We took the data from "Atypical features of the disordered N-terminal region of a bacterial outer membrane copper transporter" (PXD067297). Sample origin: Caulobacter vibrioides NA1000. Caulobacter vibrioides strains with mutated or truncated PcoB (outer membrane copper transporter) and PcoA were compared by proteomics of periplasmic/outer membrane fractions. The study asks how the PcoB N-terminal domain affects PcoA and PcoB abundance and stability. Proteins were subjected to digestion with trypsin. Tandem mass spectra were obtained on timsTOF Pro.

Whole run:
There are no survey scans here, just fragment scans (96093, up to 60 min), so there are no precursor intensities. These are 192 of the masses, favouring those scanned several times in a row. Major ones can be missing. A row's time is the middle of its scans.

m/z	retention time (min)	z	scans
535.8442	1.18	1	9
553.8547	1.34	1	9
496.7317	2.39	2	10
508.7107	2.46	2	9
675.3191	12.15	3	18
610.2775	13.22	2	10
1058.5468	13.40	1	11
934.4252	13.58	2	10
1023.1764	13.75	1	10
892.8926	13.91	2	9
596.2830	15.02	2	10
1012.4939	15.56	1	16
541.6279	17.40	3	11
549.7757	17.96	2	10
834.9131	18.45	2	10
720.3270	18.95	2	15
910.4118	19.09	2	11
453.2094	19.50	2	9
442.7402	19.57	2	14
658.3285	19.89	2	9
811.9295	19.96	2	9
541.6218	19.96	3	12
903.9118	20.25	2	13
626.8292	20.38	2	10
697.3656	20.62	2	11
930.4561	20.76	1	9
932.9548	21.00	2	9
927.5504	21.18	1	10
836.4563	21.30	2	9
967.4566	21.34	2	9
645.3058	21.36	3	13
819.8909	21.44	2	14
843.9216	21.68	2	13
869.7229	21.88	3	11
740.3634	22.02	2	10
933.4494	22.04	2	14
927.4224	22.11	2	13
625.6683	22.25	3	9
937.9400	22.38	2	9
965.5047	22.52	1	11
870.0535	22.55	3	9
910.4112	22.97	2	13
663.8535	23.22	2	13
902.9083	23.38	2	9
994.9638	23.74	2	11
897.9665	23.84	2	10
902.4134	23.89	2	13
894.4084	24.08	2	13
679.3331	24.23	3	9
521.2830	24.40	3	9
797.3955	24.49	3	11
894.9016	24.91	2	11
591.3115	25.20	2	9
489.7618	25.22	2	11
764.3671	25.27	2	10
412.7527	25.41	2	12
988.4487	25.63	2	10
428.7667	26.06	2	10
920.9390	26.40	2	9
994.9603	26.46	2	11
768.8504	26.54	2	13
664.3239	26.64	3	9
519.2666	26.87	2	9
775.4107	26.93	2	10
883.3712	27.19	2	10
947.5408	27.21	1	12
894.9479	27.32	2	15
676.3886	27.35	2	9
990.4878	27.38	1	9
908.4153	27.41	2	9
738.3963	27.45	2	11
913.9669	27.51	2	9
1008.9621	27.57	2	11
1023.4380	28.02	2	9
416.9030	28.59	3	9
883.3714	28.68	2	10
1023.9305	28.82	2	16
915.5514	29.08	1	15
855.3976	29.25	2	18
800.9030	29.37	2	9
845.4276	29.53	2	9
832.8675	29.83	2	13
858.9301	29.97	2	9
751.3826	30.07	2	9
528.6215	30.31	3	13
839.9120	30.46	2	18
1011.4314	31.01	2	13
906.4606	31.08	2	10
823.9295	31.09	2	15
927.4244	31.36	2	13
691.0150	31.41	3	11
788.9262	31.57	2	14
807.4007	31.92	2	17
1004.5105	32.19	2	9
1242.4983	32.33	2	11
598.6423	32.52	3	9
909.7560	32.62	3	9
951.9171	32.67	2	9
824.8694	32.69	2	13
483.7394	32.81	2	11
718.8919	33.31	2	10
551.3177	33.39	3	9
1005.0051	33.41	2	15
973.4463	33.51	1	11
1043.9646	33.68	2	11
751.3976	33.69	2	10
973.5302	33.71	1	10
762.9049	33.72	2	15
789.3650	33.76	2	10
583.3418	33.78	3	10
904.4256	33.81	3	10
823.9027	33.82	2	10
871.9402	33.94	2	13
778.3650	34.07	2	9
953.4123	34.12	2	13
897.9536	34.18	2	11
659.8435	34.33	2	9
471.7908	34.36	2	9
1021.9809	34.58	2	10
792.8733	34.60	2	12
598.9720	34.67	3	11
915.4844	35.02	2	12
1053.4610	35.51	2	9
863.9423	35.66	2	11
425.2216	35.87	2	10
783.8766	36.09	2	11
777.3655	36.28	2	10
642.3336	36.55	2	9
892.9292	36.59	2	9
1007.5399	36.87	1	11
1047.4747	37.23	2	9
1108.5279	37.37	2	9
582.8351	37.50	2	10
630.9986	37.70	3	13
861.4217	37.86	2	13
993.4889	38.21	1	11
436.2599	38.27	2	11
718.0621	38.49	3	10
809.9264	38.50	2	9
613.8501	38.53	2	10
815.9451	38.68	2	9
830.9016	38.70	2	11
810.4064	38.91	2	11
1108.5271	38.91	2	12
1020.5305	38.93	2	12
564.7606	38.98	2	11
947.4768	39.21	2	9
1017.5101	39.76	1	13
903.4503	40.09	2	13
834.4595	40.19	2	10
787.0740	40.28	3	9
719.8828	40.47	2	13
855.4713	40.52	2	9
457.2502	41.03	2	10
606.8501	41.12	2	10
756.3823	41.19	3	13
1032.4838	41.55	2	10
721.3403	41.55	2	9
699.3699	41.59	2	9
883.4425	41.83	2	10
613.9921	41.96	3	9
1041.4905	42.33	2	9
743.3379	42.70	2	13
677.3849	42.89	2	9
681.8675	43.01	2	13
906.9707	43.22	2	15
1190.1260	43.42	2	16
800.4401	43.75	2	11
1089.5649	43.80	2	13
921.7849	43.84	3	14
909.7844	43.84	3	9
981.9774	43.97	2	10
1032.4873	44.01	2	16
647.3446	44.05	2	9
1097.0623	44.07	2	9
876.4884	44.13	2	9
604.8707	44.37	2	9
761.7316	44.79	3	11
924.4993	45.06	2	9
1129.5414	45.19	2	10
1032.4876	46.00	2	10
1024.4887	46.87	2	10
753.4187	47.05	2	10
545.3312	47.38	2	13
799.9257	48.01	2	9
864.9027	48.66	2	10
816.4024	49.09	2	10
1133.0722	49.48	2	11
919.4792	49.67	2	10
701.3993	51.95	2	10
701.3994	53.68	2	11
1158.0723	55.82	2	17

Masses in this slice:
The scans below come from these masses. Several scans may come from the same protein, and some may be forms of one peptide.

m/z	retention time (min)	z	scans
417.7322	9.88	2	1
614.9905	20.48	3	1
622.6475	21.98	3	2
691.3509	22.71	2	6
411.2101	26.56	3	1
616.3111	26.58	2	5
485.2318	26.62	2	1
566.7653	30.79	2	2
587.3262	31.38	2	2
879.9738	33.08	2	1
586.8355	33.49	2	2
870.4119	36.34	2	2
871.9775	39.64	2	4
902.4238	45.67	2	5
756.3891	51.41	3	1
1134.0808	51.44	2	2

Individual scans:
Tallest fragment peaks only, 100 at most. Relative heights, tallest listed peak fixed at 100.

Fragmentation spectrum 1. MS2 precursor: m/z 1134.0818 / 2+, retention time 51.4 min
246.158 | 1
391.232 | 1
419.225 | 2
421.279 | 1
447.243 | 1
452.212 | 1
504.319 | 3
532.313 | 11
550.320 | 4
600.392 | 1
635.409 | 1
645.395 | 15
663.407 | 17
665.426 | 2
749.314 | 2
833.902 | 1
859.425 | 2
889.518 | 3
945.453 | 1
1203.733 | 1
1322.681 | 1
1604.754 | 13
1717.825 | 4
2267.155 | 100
Best candidate: EPPILLPGAADFTEEQIEAAR [60%]
From: Probable GTP-binding protein EngB (engB, B8H1E7), if the peptide is right
Annotated peaks: 246.158 y2, 419.225 b4-H2O, 421.279 internal PPIL, 532.313 b5-H2O, 550.320 b5, 635.409 a6, 645.395 b6-H2O, 663.407 b6, 859.425 y16++, 945.453 y8, 1322.681 b13, 1604.754 y15, 1717.825 y16, 2267.155 prec

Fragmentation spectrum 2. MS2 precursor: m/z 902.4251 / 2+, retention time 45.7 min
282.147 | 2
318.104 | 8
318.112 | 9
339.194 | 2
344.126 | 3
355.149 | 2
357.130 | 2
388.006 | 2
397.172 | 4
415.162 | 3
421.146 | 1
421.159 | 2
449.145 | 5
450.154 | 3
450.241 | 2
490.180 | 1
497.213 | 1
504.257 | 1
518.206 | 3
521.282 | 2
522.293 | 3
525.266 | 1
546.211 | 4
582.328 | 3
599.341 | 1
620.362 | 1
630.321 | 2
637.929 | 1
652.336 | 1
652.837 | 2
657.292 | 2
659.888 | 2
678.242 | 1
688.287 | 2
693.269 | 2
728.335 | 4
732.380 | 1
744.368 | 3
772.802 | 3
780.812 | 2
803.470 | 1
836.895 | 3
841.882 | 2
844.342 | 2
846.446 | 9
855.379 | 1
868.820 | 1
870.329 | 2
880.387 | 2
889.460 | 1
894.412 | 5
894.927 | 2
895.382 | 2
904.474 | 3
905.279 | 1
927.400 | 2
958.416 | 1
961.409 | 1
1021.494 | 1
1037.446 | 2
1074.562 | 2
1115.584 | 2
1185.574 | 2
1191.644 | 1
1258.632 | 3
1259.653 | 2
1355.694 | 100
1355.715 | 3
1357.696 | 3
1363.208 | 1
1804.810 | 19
Best candidate: MDAMPPSDLPEVAFAGR [99%]
From: Probable GTP-binding protein EngB (engB, B8H1E7)
Annotated peaks: 282.147 internal PPS, 318.112 b3, 397.172 internal PPSD, 415.162 internal DAMP, 421.159 a4, 449.145 b4, 450.241 y4, 504.257 y5-NH3, 518.206 a5, 521.282 y5, 546.211 b5, 620.362 y6, 732.380 y7-NH3, 836.895 y16++, 846.446 y8, 958.416 b9, 1037.446 b10-H2O, 1074.562 y10, 1258.632 y12, 1355.694 y13

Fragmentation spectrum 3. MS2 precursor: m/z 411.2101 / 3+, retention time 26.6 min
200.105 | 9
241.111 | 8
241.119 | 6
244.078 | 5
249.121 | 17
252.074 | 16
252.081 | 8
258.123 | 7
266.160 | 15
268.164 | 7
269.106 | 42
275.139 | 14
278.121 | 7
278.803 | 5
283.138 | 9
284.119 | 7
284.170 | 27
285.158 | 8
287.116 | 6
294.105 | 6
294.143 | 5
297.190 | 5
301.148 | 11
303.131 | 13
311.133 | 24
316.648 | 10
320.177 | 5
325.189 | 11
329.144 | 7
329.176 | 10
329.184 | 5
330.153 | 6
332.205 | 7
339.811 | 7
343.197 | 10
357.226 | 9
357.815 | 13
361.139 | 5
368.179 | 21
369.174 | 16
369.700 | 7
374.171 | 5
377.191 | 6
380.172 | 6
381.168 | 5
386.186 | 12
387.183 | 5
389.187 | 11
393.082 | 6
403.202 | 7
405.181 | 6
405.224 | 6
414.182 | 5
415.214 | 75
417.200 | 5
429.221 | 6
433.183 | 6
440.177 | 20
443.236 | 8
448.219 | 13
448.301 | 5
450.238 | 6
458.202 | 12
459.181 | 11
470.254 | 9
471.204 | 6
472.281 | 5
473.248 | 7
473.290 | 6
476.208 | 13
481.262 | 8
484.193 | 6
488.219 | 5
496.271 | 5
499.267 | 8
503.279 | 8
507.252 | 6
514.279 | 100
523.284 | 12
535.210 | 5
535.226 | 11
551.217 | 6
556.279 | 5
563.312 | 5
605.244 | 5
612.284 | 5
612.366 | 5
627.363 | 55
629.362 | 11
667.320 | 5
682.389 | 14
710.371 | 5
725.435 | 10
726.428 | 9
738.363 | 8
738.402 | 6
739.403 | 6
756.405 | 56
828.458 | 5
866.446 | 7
Best candidate: FEAGAEIVMHK [99%]
From: DUF4136 domain-containing protein (CCNA_00124, A0A0H3C597)
Annotated peaks: 249.121 a2, 266.160 y2-H2O, 284.170 y2, 329.144 internal EAGA, 369.700 y6-H2O++, 405.181 b4, 405.224 y7-H2O++, 415.214 y3, 448.219 a5, 458.202 b5-H2O, 476.208 b5, 496.271 y4-H2O, 514.279 y4, 627.363 y5, 738.402 y6-H2O, 756.405 y6, 866.446 y8-H2O

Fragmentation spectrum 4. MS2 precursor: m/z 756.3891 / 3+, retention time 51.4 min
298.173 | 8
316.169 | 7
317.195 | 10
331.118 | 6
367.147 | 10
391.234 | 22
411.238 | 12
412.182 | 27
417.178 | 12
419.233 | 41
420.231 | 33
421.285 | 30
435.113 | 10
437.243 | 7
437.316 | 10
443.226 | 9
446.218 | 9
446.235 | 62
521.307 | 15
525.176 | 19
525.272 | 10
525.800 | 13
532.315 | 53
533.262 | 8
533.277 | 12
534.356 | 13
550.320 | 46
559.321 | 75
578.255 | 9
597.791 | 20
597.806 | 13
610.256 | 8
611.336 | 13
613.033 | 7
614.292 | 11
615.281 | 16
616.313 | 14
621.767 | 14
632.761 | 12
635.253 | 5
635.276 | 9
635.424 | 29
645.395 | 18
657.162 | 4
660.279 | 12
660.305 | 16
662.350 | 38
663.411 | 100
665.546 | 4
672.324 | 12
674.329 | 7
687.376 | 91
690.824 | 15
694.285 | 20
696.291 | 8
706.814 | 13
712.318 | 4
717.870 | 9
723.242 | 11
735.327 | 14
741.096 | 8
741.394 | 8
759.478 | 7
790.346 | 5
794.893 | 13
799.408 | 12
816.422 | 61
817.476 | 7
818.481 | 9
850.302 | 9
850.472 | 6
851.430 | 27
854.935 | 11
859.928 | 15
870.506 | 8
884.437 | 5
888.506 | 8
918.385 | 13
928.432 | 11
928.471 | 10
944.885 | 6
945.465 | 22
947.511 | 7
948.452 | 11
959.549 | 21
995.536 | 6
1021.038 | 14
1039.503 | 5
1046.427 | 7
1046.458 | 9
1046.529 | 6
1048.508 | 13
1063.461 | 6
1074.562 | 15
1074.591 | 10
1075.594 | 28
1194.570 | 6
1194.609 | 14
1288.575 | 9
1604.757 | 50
Best candidate: EPPILLPGAADFTEEQIEAAR [99%]
From: Probable GTP-binding protein EngB (engB, B8H1E7)
Annotated peaks: 317.195 y3, 412.182 internal PGAAD, 419.233 b4-H2O, 421.285 internal PPIL, 437.243 b4, 437.316 internal PILL, 446.235 y4, 532.315 b5-H2O, 550.320 b5, 559.321 y5, 645.395 b6-H2O, 663.411 b6, 687.376 y6, 799.408 y7-NH3, 816.422 y7, 817.476 b8, 870.506 b9-H2O, 888.506 b9, 928.432 y8-NH3, 945.465 y8, 959.549 b10, 1021.038 y19++, 1046.529 y9, 1074.591 b11, 1604.757 y15

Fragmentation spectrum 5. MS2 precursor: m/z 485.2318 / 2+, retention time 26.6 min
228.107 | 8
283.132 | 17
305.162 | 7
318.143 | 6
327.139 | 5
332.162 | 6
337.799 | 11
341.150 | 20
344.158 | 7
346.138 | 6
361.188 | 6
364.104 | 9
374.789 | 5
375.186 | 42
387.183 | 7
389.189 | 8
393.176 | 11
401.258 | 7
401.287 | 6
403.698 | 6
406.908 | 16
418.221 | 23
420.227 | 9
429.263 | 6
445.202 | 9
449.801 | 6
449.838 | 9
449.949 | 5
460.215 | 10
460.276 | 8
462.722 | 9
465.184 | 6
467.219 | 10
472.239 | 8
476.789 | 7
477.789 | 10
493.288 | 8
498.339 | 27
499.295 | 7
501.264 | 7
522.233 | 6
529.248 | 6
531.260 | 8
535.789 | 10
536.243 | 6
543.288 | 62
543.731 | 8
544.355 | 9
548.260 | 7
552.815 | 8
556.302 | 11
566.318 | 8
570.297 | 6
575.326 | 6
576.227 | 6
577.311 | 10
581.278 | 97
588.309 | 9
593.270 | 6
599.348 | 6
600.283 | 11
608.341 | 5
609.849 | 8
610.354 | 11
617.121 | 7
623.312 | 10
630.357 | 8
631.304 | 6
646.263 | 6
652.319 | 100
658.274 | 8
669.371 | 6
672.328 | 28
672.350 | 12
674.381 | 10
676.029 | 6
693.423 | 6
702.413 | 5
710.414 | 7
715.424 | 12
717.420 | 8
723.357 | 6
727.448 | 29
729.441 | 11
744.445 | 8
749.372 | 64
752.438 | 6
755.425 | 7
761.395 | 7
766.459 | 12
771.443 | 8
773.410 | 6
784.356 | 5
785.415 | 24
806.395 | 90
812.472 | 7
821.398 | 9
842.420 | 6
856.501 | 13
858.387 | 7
Best candidate: YGPAYGWR [98%]
From: DUF4136 domain-containing protein (CCNA_00124, A0A0H3C597)
Annotated peaks: 318.143 b3, 332.162 internal PAY, 361.188 a4, 375.186 y6++, 389.189 b4, 403.698 y7++, 418.221 y3, 581.278 y4, 652.319 y5, 749.372 y6, 806.395 y7

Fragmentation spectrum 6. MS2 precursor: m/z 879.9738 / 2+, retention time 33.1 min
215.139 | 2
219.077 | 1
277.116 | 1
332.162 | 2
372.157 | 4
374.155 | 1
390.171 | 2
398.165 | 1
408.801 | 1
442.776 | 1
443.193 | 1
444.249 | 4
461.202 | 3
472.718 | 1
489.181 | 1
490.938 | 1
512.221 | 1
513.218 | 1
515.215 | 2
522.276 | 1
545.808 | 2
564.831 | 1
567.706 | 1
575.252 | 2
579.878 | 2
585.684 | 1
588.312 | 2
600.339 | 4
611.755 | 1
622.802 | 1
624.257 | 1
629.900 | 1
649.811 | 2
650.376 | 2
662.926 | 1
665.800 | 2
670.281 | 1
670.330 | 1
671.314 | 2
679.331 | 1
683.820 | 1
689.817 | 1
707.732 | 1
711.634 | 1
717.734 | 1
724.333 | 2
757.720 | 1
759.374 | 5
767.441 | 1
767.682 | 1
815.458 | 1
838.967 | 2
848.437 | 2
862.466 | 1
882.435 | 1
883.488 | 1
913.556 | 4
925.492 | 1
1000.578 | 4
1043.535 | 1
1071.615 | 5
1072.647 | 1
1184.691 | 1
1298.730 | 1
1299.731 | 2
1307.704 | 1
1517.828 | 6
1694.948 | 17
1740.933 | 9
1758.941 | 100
Best candidate: EIM(ox)ANLASTIVRPEAK [99%]
From: DUF4136 domain-containing protein (CCNA_00124, A0A0H3C597)
Annotated peaks: 215.139 a2, 372.157 b3-H2O, 390.171 b3, 443.193 b4-H2O, 444.249 y4, 461.202 b4, 575.252 b5, 600.339 y5, 670.330 b6-H2O, 671.314 b6-NH3, 759.374 b7, 815.458 y15++, 913.556 y8, 1000.578 y9, 1071.615 y10, 1184.691 y11, 1298.730 y12, 1758.941 prec

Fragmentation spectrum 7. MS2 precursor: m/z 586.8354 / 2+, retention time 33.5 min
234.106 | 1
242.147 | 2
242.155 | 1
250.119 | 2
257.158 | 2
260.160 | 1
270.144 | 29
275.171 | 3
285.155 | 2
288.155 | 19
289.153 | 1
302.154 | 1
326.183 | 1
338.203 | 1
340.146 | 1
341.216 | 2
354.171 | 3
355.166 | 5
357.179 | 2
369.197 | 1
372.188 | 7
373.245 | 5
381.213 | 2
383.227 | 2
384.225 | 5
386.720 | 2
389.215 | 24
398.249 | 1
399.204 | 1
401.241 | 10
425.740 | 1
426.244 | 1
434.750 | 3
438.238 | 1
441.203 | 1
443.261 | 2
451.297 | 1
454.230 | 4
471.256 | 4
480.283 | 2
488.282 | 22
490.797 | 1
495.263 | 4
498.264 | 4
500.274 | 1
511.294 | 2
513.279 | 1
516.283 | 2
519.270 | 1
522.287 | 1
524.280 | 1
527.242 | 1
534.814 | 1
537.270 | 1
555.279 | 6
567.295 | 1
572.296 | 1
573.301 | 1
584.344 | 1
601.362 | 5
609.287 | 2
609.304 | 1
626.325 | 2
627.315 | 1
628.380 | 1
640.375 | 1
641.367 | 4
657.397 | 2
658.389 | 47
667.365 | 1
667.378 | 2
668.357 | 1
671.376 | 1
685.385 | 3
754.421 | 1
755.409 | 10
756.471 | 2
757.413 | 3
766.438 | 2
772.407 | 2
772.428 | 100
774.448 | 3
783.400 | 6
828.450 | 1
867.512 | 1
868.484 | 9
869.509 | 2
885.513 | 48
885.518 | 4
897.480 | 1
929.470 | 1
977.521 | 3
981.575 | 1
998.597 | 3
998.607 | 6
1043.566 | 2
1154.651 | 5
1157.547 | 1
Best candidate: SSLINGLVNQK [99%]
From: Probable GTP-binding protein EngB (engB, B8H1E7)
Annotated peaks: 260.160 a3, 270.144 b3-H2O, 275.171 y2, 285.155 internal ING, 288.155 b3, 341.216 internal LIN, 372.188 y3-NH3, 373.245 a4, 383.227 b4-H2O, 384.225 internal NGLV, 386.720 y7++, 389.215 y3, 401.241 b4, 434.750 y8-NH3++, 443.261 y8++, 471.256 y4-NH3, 488.282 y4, 498.264 b5-NH3, 534.814 y10-NH3++, 555.279 b6-NH3, 572.296 b6, 584.344 y5-NH3, 601.362 y5, 641.367 y6-NH3, 658.389 y6, 667.378 b7-H2O, 668.357 b7-NH3, 685.385 b7, 755.409 y7-NH3, 766.438 b8-H2O, 772.428 y7, 868.484 y8-NH3, 885.513 y8, 981.575 y9-NH3, 998.597 y9

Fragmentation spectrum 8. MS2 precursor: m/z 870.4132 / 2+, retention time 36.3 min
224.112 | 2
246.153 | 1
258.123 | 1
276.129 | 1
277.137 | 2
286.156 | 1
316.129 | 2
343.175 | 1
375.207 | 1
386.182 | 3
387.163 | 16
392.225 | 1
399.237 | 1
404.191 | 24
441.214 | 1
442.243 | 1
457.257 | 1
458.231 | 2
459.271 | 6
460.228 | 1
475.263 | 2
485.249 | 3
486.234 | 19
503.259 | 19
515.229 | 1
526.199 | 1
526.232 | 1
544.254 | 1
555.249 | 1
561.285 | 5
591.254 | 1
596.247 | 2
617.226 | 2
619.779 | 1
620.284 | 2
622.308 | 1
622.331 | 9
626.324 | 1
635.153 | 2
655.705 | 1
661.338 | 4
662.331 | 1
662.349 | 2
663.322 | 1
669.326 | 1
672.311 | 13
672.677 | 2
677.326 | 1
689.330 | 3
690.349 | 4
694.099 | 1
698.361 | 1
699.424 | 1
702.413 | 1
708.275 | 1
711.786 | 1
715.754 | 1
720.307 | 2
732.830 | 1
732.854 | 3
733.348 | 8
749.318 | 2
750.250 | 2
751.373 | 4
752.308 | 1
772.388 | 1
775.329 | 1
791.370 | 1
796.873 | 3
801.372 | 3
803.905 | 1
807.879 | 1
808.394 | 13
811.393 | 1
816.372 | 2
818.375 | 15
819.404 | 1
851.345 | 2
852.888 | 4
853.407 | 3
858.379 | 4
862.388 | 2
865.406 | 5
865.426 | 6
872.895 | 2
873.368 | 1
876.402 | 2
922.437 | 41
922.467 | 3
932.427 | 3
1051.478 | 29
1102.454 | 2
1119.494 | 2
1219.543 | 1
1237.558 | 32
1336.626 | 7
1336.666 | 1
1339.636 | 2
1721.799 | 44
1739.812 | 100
Best candidate: QFQVWEGGGEYNVAR [99%]
From: 2-dehydro-3-deoxygluconokinase (CCNA_01563, A0A0H3C7R2)
Annotated peaks: 246.153 y2, 258.123 b2-H2O, 276.129 b2, 286.156 internal VW, 316.129 internal WE, 386.182 b3-H2O, 387.163 b3-NH3, 404.191 b3, 442.243 y4-NH3, 459.271 y4, 475.263 a4, 485.249 b4-H2O, 486.234 b4-NH3, 503.259 b4, 561.285 internal FQVW, 622.331 y5, 672.311 b5-NH3, 689.330 b5, 732.854 y13++, 751.373 y6, 791.370 y7-NH3, 808.394 y7, 818.375 b6, 858.379 b7-NH3, 865.426 y8, 922.437 y9, 932.427 b8, 1051.478 y10, 1219.543 y11-H2O, 1237.558 y11, 1336.626 y12, 1739.812 prec

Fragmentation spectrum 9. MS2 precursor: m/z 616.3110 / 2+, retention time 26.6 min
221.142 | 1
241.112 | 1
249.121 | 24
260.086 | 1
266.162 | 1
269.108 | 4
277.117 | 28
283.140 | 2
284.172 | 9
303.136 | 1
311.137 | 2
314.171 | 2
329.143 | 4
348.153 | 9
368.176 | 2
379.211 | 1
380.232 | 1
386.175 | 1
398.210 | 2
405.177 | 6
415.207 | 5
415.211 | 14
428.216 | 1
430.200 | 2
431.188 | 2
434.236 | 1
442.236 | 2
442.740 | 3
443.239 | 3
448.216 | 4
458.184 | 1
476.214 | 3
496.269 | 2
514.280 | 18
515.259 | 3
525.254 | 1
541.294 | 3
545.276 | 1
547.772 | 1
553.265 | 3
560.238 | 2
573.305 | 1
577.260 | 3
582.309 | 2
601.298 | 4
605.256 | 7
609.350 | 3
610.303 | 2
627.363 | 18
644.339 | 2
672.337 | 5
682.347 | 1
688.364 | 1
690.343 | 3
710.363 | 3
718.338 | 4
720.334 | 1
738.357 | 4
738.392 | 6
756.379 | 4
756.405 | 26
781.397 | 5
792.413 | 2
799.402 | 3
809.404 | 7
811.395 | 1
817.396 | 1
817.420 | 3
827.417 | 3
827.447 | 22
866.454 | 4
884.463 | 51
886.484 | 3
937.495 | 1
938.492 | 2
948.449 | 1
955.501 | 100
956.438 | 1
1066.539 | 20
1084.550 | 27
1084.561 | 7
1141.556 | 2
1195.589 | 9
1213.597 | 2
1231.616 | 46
Same neutral mass as scan 3, at another charge and at about the same time. Shared peaks include scan 3's b4, b5, y2, y3, y4, y5 and y6.
Best candidate: FEAGAEIVMHK [99%]
From: DUF4136 domain-containing protein (CCNA_00124, A0A0H3C597)
Annotated peaks: 241.112 internal MH-CO, 249.121 a2, 266.162 y2-H2O, 269.108 internal MH, 277.117 b2, 284.172 y2, 314.171 internal AEI, 329.143 internal EAGA, 348.153 b3, 368.176 internal VMH, 405.177 b4, 415.211 y3, 442.740 y8++, 443.239 y8++ M+1, 448.216 a5, 476.214 b5, 496.269 y4-H2O, 514.280 y4, 577.260 a6, 605.256 b6, 627.363 y5, 690.343 a7, 718.338 b7, 738.392 y6-H2O, 756.405 y6, 799.402 b8-H2O, 827.447 y7, 866.454 y8-H2O, 884.463 y8, 937.495 y9-H2O, 948.449 b9, 955.501 y9, 1066.539 y10-H2O, 1084.550 y10, 1231.616 prec

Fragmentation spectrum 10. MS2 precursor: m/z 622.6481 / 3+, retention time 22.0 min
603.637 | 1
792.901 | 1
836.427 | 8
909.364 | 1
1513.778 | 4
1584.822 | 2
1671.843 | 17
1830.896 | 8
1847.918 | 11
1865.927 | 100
Best candidate: GHSAASQIRPGEVNWEK [60%]
From: 2-dehydro-3-deoxygluconokinase (CCNA_01563, A0A0H3C7R2), if the peptide is right
Annotated peaks: 603.637 y16+++, 792.901 y14++, 836.427 y15++, 1513.778 y13, 1584.822 y14, 1671.843 y15, 1865.927 prec

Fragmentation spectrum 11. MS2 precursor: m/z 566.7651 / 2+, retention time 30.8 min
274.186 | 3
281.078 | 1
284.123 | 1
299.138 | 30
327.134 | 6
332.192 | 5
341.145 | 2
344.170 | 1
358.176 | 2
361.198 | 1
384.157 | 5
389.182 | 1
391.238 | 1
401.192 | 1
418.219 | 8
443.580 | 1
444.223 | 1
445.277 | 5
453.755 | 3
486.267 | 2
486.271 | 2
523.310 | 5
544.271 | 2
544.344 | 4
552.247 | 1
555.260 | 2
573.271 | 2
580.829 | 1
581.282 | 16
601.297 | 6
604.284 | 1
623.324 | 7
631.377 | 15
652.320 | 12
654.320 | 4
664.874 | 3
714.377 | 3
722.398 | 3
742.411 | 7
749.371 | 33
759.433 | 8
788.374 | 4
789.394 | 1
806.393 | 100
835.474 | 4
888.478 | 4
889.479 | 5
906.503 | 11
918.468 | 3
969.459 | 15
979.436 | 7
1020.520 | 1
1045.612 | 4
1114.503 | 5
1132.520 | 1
Against scan 5, this peptide measures about 163.07 Da heavier. Recurring here: that scan's y3, y4, y5, y6 and y7. Moved by the same mass: scan 5's b4 to 552.247 (b5 here).
Best candidate: YYGPAYGWR [99%]
From: DUF4136 domain-containing protein (CCNA_00124, A0A0H3C597)
Annotated peaks: 299.138 a2, 327.134 b2, 344.170 y2-NH3, 361.198 y2, 384.157 b3, 389.182 internal YGPA, 401.192 y3-NH3, 418.219 y3, 552.247 b5, 581.282 y4, 652.320 y5, 749.371 y6, 806.393 y7, 969.459 y8, 1132.520 prec
Likely interfering peptide: NAEGPADPIIVHPDVR/3 at m/z 567.30, with 274.186 y2, 486.267 y4, 623.324 y5, 722.398 y6, 835.474 y7, 1045.612 y9

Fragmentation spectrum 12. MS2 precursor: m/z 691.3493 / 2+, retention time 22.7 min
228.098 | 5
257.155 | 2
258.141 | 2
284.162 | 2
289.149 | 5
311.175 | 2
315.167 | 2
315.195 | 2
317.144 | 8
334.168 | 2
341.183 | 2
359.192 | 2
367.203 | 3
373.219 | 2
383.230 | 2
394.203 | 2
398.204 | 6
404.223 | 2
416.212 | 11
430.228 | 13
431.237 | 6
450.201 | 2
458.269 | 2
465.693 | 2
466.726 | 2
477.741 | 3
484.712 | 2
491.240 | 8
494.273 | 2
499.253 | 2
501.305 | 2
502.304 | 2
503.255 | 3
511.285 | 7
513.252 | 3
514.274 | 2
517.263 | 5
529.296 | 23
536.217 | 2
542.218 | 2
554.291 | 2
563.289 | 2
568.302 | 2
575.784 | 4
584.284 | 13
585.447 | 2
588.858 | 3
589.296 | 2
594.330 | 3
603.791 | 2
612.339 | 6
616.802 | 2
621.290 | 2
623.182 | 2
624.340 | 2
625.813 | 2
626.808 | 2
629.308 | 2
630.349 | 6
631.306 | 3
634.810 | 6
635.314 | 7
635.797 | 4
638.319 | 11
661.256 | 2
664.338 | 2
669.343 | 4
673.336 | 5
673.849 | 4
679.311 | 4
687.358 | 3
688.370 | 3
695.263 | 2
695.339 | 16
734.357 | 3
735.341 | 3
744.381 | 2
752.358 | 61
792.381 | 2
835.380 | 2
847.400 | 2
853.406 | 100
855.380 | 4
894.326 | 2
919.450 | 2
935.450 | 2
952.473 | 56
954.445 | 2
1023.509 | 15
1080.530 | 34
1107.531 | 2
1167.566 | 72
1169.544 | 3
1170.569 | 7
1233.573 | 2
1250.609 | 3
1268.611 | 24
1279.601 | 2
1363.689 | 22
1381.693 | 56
Best candidate: ITSGAVTGGFSEQK [99%]
From: DUF4136 domain-containing protein (CCNA_00124, A0A0H3C597)
Annotated peaks: 258.141 y2-NH3, 284.162 b3-H2O, 315.167 internal SGAV, 317.144 internal TSGA, 341.183 b4-H2O, 359.192 b4, 430.228 b5, 491.240 y4, 501.305 a6, 503.255 y10-H2O++, 511.285 b6-H2O, 529.296 b6, 584.284 y12++, 612.339 b7-H2O, 621.290 y5-NH3, 630.349 b7, 634.810 y13++, 635.314 y13++ M+1, 638.319 y5, 687.358 b8, 695.339 y6, 734.357 y7-H2O, 735.341 y7-NH3, 744.381 b9, 752.358 y7, 853.406 y8, 935.450 y9-NH3, 952.473 y9, 1023.509 y10, 1080.530 y11, 1107.531 b12, 1167.566 y12, 1250.609 y13-H2O, 1268.611 y13, 1381.693 prec

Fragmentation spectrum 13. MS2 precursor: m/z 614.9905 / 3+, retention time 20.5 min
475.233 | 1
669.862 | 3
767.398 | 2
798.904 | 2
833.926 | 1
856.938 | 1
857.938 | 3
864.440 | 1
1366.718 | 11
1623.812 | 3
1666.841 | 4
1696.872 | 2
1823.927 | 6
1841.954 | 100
Best candidate: no confident match

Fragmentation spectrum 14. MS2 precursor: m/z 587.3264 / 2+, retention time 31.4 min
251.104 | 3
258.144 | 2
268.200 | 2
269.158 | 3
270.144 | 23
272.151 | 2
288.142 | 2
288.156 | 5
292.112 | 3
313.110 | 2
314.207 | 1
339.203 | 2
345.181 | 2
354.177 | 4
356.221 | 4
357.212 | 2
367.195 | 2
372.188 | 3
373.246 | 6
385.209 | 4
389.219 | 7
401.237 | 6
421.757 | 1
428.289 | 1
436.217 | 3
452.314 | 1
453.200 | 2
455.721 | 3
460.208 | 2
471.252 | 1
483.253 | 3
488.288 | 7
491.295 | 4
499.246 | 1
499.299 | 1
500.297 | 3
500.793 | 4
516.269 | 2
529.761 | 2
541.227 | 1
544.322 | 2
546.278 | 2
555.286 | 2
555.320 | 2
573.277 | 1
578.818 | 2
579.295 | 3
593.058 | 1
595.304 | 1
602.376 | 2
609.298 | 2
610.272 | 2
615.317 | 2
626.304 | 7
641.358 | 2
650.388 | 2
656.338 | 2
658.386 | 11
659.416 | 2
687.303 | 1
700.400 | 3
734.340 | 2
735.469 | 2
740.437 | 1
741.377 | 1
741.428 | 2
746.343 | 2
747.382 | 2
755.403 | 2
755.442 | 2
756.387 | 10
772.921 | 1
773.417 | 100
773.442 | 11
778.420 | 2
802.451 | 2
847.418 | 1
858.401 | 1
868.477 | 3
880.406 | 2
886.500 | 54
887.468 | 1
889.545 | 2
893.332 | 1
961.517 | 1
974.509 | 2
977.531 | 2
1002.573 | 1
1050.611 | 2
Against scan 7, this peptide measures about 0.98 Da heavier. The peaks in common include that scan's b3, b4, y3, y4 and y6. Shifted by that mass: scan 7's b6 to 573.277, y7 to 773.417, y8 to 886.500.
Best candidate: SSLIN(deam)GLVNQK [99%]
From: Probable GTP-binding protein EngB (engB, B8H1E7)
Annotated peaks: 258.144 y2-NH3, 270.144 b3-H2O, 288.156 b3, 314.207 internal SLI, 372.188 y3-NH3, 373.246 a4, 385.209 internal N(deam)GLV, 389.219 y3, 401.237 b4, 471.252 y4-NH3, 488.288 y4, 499.246 b5-NH3, 500.297 y9++, 516.269 b5, 555.286 b6-H2O, 573.277 b6, 578.818 prec-NH3++, 641.358 y6-NH3, 658.386 y6, 756.387 y7-NH3, 773.417 y7, 886.500 y8

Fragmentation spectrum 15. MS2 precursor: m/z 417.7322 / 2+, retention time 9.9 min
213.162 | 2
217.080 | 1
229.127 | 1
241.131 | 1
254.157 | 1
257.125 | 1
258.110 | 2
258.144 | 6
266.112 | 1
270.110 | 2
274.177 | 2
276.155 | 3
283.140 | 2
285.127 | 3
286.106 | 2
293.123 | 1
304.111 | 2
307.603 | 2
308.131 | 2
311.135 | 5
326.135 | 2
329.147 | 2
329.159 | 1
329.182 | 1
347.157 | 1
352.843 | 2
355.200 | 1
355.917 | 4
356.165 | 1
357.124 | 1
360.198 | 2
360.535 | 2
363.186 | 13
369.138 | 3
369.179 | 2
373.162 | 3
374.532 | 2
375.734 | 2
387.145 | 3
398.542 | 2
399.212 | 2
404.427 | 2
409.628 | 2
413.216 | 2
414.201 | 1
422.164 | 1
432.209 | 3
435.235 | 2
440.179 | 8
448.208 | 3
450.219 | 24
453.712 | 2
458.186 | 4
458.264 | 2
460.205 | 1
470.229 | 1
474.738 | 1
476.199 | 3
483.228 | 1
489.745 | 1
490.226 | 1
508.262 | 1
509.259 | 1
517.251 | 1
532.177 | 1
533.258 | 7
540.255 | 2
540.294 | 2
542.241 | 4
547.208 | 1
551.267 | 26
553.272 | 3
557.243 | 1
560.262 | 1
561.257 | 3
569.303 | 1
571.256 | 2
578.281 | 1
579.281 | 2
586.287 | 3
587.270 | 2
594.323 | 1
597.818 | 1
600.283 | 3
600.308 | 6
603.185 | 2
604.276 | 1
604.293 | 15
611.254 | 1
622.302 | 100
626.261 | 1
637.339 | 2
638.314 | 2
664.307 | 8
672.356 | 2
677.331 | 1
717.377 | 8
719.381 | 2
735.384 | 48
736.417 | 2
Best candidate: VLATSSEK [99%]
From: Probable GTP-binding protein EngB (engB, B8H1E7)
Annotated peaks: 213.162 b2, 217.080 internal SE, 258.144 y2-H2O, 276.155 y2, 286.106 internal SSE-H2O, 304.111 internal SSE, 347.157 internal ATSS, 363.186 y3, 432.209 y4-H2O, 450.219 y4, 533.258 y5-H2O, 551.267 y5, 604.293 y6-H2O, 622.302 y6, 717.377 y7-H2O, 735.384 y7

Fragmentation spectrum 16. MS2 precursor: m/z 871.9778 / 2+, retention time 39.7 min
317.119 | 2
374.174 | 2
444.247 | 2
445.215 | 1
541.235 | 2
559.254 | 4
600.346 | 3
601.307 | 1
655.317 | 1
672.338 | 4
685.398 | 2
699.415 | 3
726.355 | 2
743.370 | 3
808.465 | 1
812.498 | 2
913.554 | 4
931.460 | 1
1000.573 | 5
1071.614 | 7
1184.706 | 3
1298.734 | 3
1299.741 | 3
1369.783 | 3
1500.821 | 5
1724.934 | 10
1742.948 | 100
Against scan 6, this peptide measures about 15.99 Da lighter. The peaks in common include scan 6's y4, y5, y8, y9, y10, y11 and y12. Shifted by that mass: that scan's b3 to 374.174, b4 to 445.215, b5 to 559.254, b7 to 743.370.
Best candidate: EIMANLASTIVRPEAK [99%]
From: DUF4136 domain-containing protein (CCNA_00124, A0A0H3C597)
Annotated peaks: 374.174 b3, 444.247 y4, 445.215 b4, 541.235 b5-H2O, 559.254 b5, 600.346 y5, 655.317 b6-NH3, 672.338 b6, 685.398 y13++, 699.415 y6, 726.355 b7-NH3, 743.370 b7, 812.498 y7, 913.554 y8, 931.460 b9, 1000.573 y9, 1071.614 y10, 1184.706 y11, 1298.734 y12, 1299.741 y12 M+1, 1369.783 y13, 1500.821 y14, 1742.948 prec

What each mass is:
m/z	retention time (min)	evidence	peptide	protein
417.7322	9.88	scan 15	VLATSSEK	engB
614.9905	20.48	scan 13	unknown	-
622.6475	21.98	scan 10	GHSAASQIRPGEVNWEK (uncertain)	2-dehydro-3-deoxygluconokinase (A0A0H3C7R2), if the peptide is right
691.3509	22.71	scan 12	ITSGAVTGGFSEQK	DUF4136 domain-containing protein (A0A0H3C597)
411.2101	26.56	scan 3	FEAGAEIVMHK	DUF4136 domain-containing protein (A0A0H3C597)
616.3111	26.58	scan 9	FEAGAEIVMHK	DUF4136 domain-containing protein (A0A0H3C597)
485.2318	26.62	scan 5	YGPAYGWR	DUF4136 domain-containing protein (A0A0H3C597)
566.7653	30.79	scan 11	YYGPAYGWR	DUF4136 domain-containing protein (A0A0H3C597)
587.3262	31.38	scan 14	SSLIN(deam)GLVNQK	engB
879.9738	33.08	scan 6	EIM(ox)ANLASTIVRPEAK	DUF4136 domain-containing protein (A0A0H3C597)
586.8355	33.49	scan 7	SSLINGLVNQK	engB
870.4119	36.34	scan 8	QFQVWEGGGEYNVAR	2-dehydro-3-deoxygluconokinase (A0A0H3C7R2)
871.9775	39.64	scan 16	EIMANLASTIVRPEAK	DUF4136 domain-containing protein (A0A0H3C597)
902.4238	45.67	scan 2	MDAMPPSDLPEVAFAGR	engB
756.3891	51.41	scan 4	EPPILLPGAADFTEEQIEAAR	engB
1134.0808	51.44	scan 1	EPPILLPGAADFTEEQIEAAR (uncertain)	engB, if the peptide is right

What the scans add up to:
- Scans 2, 4, 7, 14 and 15: 4 peptides of Probable GTP-binding protein EngB (engB, B8H1E7). These scans cover residues 10-30, 46-62, 68-78 and 204-211 of its 229 residues. Scan 1 may belong here too.
- Scans 3, 5, 6, 9, 11, 12 and 16: 5 peptides of DUF4136 domain-containing protein (CCNA_00124, A0A0H3C597). These scans cover residues 31-44, 124-132, 155-165 and 180-195 of its 195 residues.